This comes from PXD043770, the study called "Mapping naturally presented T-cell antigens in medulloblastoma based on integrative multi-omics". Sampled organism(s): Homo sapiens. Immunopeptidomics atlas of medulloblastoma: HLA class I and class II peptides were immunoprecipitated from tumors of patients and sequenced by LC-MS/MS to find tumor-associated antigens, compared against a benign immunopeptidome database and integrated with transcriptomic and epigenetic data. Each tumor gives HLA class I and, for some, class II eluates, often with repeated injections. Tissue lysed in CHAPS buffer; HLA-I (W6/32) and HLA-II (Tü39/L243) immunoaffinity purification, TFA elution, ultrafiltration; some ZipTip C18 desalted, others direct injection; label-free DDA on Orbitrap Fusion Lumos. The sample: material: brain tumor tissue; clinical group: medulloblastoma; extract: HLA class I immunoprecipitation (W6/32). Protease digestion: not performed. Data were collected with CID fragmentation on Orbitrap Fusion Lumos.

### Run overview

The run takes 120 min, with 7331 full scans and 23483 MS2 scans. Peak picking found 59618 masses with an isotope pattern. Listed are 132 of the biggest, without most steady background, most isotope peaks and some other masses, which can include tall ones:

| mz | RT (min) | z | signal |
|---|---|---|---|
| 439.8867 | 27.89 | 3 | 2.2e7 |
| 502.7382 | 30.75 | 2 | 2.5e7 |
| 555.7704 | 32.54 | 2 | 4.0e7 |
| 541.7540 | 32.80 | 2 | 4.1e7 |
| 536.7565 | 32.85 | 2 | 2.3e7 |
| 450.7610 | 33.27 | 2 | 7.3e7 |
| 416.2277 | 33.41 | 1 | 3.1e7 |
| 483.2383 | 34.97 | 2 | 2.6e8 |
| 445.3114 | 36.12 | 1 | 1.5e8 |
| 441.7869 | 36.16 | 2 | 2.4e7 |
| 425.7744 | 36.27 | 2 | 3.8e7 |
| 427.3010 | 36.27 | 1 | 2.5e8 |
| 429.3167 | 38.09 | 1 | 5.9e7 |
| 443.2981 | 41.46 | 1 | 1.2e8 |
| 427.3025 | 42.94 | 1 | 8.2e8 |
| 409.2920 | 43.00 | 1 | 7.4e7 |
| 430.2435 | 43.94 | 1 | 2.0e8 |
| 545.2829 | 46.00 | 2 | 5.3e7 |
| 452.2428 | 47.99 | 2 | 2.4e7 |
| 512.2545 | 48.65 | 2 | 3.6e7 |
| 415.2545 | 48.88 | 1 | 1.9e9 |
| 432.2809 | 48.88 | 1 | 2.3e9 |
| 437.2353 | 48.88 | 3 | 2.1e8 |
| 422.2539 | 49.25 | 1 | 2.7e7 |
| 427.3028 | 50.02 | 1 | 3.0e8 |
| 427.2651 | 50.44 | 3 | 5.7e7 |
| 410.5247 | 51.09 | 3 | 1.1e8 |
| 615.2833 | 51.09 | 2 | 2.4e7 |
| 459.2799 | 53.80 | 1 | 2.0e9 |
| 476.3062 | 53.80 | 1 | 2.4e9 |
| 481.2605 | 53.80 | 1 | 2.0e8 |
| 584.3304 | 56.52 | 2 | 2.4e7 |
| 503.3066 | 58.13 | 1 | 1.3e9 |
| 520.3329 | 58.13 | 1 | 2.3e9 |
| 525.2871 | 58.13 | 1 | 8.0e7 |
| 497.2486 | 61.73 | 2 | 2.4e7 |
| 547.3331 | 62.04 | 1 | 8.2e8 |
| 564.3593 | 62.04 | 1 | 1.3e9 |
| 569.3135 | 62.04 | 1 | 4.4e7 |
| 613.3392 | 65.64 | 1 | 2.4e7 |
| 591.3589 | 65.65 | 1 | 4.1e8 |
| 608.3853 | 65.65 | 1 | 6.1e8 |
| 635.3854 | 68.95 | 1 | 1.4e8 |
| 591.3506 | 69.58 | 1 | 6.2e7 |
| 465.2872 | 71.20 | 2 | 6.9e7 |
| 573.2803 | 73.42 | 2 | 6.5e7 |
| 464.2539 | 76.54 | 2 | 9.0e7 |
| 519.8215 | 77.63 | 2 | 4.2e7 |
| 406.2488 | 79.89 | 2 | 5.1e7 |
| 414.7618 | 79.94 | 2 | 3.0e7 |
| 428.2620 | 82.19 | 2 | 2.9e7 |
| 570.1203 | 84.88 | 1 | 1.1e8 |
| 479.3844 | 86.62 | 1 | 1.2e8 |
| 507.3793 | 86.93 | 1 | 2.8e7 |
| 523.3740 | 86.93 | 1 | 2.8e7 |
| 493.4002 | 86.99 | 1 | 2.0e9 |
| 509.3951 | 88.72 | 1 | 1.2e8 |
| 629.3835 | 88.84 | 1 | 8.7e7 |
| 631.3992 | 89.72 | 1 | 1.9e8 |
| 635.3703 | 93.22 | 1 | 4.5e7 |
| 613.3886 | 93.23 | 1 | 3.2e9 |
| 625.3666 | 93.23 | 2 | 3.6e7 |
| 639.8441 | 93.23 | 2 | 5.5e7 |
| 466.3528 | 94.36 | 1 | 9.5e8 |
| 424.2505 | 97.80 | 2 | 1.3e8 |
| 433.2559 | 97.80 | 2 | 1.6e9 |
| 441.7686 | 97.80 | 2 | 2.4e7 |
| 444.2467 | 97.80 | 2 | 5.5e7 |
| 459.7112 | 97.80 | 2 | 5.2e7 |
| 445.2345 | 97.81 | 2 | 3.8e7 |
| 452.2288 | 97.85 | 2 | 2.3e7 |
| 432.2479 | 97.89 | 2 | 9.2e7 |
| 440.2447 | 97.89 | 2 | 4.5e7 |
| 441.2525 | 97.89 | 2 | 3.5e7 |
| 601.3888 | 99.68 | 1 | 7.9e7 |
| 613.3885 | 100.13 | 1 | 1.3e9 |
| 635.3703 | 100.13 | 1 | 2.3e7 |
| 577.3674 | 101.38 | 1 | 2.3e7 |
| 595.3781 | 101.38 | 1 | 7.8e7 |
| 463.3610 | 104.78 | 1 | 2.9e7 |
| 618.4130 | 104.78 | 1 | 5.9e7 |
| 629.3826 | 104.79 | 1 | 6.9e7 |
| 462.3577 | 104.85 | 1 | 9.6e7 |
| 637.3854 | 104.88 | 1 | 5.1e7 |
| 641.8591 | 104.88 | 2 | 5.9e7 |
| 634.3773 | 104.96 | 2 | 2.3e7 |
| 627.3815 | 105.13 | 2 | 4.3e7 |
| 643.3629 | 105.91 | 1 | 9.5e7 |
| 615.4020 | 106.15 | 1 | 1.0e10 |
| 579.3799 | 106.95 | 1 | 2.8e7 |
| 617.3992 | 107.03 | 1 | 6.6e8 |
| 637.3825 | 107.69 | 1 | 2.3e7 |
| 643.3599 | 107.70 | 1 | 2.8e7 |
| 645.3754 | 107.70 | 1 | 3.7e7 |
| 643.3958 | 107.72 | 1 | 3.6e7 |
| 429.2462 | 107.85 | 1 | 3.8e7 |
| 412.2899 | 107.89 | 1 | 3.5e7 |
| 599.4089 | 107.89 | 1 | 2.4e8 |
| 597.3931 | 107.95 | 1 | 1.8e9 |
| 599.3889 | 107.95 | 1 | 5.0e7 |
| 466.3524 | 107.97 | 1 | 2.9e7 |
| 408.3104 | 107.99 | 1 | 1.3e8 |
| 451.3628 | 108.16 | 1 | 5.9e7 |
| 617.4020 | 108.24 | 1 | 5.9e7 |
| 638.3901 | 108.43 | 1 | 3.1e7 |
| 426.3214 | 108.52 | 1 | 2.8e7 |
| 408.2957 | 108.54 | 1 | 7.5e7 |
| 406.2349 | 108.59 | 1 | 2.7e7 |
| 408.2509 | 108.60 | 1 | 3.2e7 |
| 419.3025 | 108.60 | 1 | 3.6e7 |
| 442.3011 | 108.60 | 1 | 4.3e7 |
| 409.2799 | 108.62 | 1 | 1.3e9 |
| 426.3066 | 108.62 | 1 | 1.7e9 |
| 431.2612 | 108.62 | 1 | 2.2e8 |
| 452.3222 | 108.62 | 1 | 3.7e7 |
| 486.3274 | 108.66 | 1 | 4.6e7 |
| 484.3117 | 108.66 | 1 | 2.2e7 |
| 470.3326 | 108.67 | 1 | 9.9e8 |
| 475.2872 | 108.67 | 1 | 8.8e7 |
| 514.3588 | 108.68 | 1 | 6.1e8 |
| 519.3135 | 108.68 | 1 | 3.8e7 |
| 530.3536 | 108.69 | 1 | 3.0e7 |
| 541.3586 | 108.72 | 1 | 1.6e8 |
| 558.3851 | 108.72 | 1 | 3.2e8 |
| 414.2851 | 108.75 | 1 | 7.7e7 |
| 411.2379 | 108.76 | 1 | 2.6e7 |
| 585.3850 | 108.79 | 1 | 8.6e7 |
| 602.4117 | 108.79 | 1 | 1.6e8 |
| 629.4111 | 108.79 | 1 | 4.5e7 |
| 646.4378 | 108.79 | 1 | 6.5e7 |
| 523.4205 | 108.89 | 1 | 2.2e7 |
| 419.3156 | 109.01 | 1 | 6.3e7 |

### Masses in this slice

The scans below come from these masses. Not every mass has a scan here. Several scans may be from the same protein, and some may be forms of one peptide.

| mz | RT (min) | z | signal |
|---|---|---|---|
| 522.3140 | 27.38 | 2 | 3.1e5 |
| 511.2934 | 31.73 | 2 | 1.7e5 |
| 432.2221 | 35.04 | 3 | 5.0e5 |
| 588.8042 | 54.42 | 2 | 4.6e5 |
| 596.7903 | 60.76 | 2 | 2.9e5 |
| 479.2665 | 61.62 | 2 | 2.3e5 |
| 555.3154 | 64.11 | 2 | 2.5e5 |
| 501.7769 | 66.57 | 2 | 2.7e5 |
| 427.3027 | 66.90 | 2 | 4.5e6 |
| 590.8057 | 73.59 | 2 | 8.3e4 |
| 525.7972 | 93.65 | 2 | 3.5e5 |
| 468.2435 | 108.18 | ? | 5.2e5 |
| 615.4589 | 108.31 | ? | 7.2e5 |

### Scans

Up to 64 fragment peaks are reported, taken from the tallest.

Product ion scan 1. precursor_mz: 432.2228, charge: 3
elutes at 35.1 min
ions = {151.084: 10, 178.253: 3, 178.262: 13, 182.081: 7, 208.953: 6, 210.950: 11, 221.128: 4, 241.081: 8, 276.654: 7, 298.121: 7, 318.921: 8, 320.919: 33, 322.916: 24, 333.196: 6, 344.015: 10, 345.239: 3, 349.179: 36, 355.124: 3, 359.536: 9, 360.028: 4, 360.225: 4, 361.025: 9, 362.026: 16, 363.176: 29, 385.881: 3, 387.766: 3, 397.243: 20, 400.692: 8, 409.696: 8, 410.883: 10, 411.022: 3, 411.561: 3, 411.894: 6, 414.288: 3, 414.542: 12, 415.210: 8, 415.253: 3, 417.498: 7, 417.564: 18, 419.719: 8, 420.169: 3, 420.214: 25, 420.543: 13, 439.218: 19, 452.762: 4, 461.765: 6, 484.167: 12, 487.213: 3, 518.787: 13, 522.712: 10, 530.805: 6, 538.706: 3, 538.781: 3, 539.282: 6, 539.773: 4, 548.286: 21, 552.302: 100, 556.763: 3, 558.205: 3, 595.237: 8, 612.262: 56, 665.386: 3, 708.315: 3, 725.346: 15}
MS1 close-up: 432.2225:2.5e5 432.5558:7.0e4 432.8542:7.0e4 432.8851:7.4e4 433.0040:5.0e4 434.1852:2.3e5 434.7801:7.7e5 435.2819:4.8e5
Fragment assignments: 182.081 (y1 +Y); 439.218 (y3 +KE); 552.302 (y4 +L); 276.654 (y4++); 665.386 (y5 +L); 333.196 (y5++); 397.243 (y6++ +K); 461.765 (y7++ +E); 518.787 (y8++ +N); 452.762 (y7-H2O++); 241.081 (b2-H2O); 355.124 (b3-H2O); 484.167 (b4-H2O); 612.262 (b5-H2O); 725.346 (b6-H2O); 363.176 (b6-H2O++); 419.719 (b7-H2O++); 420.214 (b7-NH3++); 548.286 (b9-H2O++)
Peptide: EENEKLLKEY 0.99
From: DNA topoisomerase 1 (TOP1, P11387)

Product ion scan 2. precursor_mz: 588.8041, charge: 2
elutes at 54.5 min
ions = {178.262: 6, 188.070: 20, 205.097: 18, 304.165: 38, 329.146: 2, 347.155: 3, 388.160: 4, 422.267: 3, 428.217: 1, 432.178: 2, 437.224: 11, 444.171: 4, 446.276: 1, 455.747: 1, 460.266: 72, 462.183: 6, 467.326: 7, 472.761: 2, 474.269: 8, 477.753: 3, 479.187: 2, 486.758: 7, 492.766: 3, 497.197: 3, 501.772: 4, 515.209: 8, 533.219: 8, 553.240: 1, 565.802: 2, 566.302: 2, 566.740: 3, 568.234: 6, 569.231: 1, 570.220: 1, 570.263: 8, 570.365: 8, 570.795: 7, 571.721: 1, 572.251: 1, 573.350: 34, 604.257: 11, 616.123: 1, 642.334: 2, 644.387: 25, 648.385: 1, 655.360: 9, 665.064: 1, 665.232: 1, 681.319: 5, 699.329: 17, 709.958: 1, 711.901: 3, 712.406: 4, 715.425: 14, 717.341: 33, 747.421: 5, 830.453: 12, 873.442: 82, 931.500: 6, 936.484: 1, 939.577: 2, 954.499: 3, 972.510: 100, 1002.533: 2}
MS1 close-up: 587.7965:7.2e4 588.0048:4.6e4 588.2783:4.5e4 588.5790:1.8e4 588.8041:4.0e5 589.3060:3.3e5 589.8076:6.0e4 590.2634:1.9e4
Fragment assignments: 205.097 (y1 +W); 304.165 (y2 +V); 460.266 (y3 +R); 573.350 (y4 +I); 644.387 (y5 +A); 715.425 (y6 +A); 830.453 (y7 +D); 931.500 (y8 +T); 1002.533 (y9 +A); 501.772 (y9++); 347.155 (b4); 462.183 (b5 +D); 533.219 (b6 +A); 604.257 (b7 +A); 717.341 (b8 +I); 873.442 (b9 +R); 437.224 (b9++); 972.510 (b10 +V); 486.758 (b10++); 492.766 (y9-H2O++); 329.146 (b4-H2O); 444.171 (b5-H2O); 515.209 (b6-H2O); 699.329 (b8-H2O); 428.217 (b9-H2O++); 954.499 (b10-H2O); 477.753 (b10-H2O++)
Peptide: SSATDAAIRVW 0.99
From: Transducin beta-like protein 3 (TBL3, Q12788)

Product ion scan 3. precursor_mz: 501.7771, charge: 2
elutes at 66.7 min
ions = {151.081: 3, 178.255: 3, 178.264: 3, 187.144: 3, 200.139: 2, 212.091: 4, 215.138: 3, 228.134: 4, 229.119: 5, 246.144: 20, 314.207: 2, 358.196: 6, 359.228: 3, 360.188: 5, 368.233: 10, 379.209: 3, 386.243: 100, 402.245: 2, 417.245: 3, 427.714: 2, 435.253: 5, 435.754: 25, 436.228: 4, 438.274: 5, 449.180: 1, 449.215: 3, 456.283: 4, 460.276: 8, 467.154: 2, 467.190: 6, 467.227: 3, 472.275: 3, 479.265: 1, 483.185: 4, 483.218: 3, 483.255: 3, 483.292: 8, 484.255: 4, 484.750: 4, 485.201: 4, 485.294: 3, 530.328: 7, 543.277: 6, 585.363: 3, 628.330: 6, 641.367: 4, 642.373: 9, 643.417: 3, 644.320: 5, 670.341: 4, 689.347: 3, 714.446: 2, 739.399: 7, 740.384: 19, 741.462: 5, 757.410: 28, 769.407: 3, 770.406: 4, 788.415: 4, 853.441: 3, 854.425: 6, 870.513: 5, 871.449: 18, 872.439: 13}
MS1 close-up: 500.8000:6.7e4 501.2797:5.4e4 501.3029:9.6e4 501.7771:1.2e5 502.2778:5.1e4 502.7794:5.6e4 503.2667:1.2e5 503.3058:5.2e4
Fragment assignments: 246.144 (y2 +NL); 359.228 (y3 +I); 460.276 (y4 +T); 689.347 (y6 +DN); 788.415 (y7 +V); 215.138 (b2 +TL); 314.207 (b3 +V); 543.277 (b5 +DN); 644.320 (b6 +T); 757.410 (b7 +I); 871.449 (b8 +N); 228.134 (y2-H2O); 229.119 (y2-NH3); 770.406 (y7-H2O); 739.399 (b7-H2O); 740.384 (b7-NH3); 853.441 (b8-H2O); 854.425 (b8-NH3); 187.144 (a2)
Peptide: TLVDNTINL 0.99
From: Probable helicase senataxin (SETX, Q7Z333)

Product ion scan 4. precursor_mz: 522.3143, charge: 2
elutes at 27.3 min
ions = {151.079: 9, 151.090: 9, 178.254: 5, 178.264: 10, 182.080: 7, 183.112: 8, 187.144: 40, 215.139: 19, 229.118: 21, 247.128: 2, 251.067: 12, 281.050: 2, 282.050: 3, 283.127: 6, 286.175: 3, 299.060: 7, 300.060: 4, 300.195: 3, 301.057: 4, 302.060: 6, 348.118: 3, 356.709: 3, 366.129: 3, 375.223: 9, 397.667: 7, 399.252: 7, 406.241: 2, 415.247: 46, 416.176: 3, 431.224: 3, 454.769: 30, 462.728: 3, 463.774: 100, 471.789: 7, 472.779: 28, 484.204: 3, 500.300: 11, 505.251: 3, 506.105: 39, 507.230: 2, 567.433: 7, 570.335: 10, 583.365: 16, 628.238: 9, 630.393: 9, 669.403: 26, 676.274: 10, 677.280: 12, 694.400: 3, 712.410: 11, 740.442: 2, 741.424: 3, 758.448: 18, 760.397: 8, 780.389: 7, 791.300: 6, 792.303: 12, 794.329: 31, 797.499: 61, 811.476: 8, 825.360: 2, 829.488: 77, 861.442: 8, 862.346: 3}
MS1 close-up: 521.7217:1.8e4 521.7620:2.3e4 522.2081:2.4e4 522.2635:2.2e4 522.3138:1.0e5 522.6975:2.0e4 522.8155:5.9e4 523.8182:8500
Fragment assignments: 247.128 (y2 +EV); 375.223 (y3 +K); 630.393 (y5 +RV); 758.448 (y6 +Q); 829.488 (y7 +A); 415.247 (y7++); 471.789 (y8++ +L); 215.139 (b2 +TL); 286.175 (b3 +A); 570.335 (b5 +QR); 669.403 (b6 +V); 797.499 (b7 +K); 399.252 (b7++); 463.774 (b8++ +E); 229.118 (y2-H2O); 740.442 (y6-H2O); 741.424 (y6-NH3); 811.476 (y7-H2O); 406.241 (y7-H2O++); 454.769 (b8-H2O++); 187.144 (a2)
Peptide: TLAQRVKEV 0.99
From: Lipid droplet-regulating VLDL assembly factor AUP1 (AUP1, Q9Y679)

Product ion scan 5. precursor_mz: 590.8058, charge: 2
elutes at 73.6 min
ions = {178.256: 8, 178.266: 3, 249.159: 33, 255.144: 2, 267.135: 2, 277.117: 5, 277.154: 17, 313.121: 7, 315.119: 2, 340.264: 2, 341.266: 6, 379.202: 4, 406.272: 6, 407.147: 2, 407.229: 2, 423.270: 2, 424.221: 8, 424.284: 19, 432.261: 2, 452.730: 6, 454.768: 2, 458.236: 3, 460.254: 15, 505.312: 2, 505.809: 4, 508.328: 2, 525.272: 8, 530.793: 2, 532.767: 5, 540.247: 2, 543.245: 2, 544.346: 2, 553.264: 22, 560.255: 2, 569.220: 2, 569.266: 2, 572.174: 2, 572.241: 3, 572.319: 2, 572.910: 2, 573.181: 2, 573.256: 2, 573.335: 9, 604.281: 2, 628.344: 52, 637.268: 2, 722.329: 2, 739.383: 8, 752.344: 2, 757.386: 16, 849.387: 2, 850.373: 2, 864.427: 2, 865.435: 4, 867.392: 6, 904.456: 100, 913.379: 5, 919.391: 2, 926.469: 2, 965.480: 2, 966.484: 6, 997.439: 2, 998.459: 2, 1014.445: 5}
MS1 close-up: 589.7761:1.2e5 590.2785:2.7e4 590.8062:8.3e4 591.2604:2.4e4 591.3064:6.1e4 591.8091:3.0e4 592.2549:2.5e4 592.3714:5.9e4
Fragment assignments: 255.144 (y2 +HV); 628.344 (y5 +PLY); 757.386 (y6 +E); 904.456 (y7 +F); 452.730 (y7++); 277.154 (b2 +YL); 424.221 (b3 +F); 553.264 (b4 +E); 926.469 (b7 +PLY); 249.159 (a2); 525.272 (a4); 277.117 (internal FE)
Peptide: YLFEPLYHV 0.99
From: Carbohydrate sulfotransferase 1 (CHST1, O43916)

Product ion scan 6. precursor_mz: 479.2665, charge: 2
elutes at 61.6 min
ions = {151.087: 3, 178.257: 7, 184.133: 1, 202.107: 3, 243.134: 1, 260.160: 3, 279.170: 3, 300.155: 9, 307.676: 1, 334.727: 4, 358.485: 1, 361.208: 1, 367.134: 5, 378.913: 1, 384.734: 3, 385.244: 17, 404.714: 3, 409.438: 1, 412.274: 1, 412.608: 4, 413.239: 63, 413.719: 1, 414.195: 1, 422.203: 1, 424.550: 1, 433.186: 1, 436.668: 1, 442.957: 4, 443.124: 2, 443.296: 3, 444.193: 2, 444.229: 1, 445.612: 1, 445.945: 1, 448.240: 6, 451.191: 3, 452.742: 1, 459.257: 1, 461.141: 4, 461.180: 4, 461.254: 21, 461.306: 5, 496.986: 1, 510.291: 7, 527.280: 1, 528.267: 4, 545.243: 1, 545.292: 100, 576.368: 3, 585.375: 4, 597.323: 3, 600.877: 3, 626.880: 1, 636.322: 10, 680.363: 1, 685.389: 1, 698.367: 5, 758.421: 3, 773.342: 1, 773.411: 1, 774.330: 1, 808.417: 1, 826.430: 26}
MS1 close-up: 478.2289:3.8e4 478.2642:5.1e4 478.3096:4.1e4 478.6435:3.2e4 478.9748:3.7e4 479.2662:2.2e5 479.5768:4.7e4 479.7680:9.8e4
Fragment assignments: 260.160 (y2 +QL); 361.208 (y3 +T); 448.240 (y4 +S); 545.292 (y5 +P); 300.155 (b3 +IAD); 413.239 (b4 +L); 510.291 (b5 +P); 597.323 (b6 +S); 698.367 (b7 +T); 826.430 (b8 +Q); 243.134 (y2-NH3); 527.280 (y5-H2O); 528.267 (y5-NH3); 680.363 (b7-H2O); 808.417 (b8-H2O); 385.244 (a4); 414.195 (internal PSTQ)
Peptide: IADLPSTQL 0.99
From: Dedicator of cytokinesis protein 8 (DOCK8, Q8NF50)

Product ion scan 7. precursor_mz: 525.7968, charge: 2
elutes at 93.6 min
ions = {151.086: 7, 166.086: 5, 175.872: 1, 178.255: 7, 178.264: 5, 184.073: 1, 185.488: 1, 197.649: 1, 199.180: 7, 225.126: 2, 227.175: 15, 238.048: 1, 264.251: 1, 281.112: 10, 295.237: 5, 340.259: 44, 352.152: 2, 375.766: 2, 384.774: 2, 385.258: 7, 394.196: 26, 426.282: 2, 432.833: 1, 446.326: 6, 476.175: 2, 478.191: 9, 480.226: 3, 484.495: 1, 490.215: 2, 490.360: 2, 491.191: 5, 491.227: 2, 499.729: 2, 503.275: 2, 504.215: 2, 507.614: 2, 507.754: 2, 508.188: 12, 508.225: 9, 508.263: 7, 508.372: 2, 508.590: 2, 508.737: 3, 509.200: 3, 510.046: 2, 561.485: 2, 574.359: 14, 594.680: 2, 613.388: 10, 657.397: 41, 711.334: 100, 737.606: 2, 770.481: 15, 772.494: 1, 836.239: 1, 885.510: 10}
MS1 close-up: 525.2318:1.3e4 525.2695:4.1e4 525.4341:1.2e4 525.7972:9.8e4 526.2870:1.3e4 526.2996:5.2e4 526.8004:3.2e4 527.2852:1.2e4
Fragment assignments: 166.086 (y1 +F); 281.112 (y2 +D); 394.196 (y3 +I); 711.334 (y6 +PGY); 227.175 (b2 +LI); 340.259 (b3 +L); 657.397 (b6 +PGY); 770.481 (b7 +I); 885.510 (b8 +D); 199.180 (a2)
Peptide: LILPGYIDF 0.99
From: Inosine-5'-monophosphate dehydrogenase 2 (IMPDH2, P12268)

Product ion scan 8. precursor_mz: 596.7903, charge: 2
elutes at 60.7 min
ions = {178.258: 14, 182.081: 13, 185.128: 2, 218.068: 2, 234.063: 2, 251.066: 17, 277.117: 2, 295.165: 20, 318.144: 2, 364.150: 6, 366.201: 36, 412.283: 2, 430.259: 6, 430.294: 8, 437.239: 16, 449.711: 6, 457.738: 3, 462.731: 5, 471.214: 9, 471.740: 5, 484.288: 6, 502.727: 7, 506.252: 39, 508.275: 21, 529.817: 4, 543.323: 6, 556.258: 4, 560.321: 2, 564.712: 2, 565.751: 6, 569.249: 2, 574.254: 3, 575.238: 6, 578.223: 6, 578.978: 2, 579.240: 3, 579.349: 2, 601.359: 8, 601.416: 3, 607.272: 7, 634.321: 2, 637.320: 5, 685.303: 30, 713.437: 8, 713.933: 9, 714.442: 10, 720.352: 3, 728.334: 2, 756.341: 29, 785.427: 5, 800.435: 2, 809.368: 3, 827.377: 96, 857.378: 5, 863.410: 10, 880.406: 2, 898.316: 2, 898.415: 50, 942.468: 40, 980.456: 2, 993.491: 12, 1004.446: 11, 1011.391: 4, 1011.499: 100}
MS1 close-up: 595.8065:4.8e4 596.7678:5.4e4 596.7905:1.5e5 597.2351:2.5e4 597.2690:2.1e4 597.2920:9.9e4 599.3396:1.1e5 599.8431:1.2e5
Fragment assignments: 182.081 (y1 +Y); 295.165 (y2 +L); 366.201 (y3 +A); 437.239 (y4 +A); 508.275 (y5 +A); 637.320 (y6 +E); 863.410 (y8 +PE); 556.258 (b5); 685.303 (b6 +E); 756.341 (b7 +A); 827.377 (b8 +A); 898.415 (b9 +A); 1011.499 (b10 +L); 809.368 (b8-H2O); 880.406 (b9-H2O); 993.491 (b10-H2O); 185.128 (internal AL)
Peptide: LSEPEEAAALY 0.99
From: Acylamino-acid-releasing enzyme (APEH, P13798)

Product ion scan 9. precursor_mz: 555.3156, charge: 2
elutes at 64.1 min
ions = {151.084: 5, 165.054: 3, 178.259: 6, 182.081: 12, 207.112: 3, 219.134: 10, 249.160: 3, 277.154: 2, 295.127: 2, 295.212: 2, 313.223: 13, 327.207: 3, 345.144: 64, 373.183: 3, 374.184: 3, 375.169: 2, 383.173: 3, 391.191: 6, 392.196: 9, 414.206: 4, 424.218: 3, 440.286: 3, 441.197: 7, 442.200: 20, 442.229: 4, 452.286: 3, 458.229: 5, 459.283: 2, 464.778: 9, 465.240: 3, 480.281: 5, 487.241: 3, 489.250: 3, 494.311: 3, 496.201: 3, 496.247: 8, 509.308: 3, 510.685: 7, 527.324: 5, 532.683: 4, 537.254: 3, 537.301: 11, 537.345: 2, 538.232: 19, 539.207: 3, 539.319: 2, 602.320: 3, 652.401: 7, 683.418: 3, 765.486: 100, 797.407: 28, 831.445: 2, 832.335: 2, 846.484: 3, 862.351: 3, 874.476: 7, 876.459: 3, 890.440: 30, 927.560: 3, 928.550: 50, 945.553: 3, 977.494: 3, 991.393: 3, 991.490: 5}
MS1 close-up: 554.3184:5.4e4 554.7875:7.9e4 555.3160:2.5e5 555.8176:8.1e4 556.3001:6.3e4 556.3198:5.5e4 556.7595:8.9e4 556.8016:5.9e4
Fragment assignments: 182.081 (y1 +Y); 345.144 (y2 +Y); 458.229 (y3 +I); 797.407 (y6 +PEL); 313.223 (b3 +KAL); 539.319 (b5 +PE); 652.401 (b6 +L); 765.486 (b7 +I); 928.550 (b8 +Y); 464.778 (b8++); 295.212 (b3-H2O); 249.160 (internal IY-CO); 277.154 (internal IY)
Peptide: KALPELIYY 0.99
From: Importin-9 (IPO9, Q96P70)

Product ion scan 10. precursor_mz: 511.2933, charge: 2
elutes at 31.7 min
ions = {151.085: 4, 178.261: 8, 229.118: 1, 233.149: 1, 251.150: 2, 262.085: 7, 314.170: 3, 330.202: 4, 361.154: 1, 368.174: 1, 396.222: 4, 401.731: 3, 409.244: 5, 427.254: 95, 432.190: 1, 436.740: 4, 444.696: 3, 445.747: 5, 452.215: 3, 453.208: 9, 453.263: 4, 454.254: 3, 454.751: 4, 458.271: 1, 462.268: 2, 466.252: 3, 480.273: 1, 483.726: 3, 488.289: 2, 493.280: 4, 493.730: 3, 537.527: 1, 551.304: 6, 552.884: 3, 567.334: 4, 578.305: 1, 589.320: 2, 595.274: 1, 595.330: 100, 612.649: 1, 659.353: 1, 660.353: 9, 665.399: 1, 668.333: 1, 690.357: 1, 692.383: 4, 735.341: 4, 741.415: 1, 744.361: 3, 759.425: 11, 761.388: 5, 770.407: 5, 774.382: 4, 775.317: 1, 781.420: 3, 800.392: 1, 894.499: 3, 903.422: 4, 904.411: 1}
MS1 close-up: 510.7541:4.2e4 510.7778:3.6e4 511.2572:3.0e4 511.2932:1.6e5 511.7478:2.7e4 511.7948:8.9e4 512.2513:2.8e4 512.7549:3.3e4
Fragment assignments: 233.149 (y2 +TI); 330.202 (y3 +P); 427.254 (y4 +P); 458.271 (b4); 595.330 (b5 +H); 692.383 (b6 +P); 445.747 (b8++ +PT); 409.244 (y4-H2O); 578.305 (b5-NH3); 436.740 (b8-H2O++); 567.334 (a5)
Peptide: RSLTHPPTI 0.99
From: Probable helicase senataxin (SETX, Q7Z333)

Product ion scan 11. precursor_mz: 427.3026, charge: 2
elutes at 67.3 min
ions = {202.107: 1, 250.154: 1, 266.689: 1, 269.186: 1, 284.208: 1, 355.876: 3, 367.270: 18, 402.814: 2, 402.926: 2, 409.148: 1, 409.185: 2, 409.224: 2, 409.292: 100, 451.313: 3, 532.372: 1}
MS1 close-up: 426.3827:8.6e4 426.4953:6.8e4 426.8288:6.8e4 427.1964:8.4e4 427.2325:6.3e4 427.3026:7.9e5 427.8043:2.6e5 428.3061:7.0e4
Fragment assignments: no assignments
Peptide: no confident match

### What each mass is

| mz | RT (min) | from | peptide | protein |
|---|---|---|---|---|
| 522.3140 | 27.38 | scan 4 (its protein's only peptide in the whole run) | TLAQRVKEV | AUP1 (rests on one peptide) |
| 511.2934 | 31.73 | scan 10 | RSLTHPPTI | SETX |
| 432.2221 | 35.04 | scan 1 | EENEKLLKEY | TOP1 |
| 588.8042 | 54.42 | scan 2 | SSATDAAIRVW | TBL3 |
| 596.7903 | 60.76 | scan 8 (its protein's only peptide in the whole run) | LSEPEEAAALY | APEH (rests on one peptide) |
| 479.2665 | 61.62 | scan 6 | IADLPSTQL | DOCK8 |
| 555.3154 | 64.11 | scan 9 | KALPELIYY | IPO9 |
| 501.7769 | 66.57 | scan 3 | TLVDNTINL | SETX |
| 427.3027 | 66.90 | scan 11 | unknown | - |
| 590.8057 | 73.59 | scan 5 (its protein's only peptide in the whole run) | YLFEPLYHV | CHST1 (rests on one peptide) |
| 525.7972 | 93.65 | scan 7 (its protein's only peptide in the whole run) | LILPGYIDF | IMPDH2 (rests on one peptide) |
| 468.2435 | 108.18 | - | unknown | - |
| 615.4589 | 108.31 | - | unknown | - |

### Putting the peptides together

- Scans 3 and 10: 2 peptides of Probable helicase senataxin (SETX, Q7Z333). These scans cover residues 803-811 and 2471-2479 of its 2677 residues.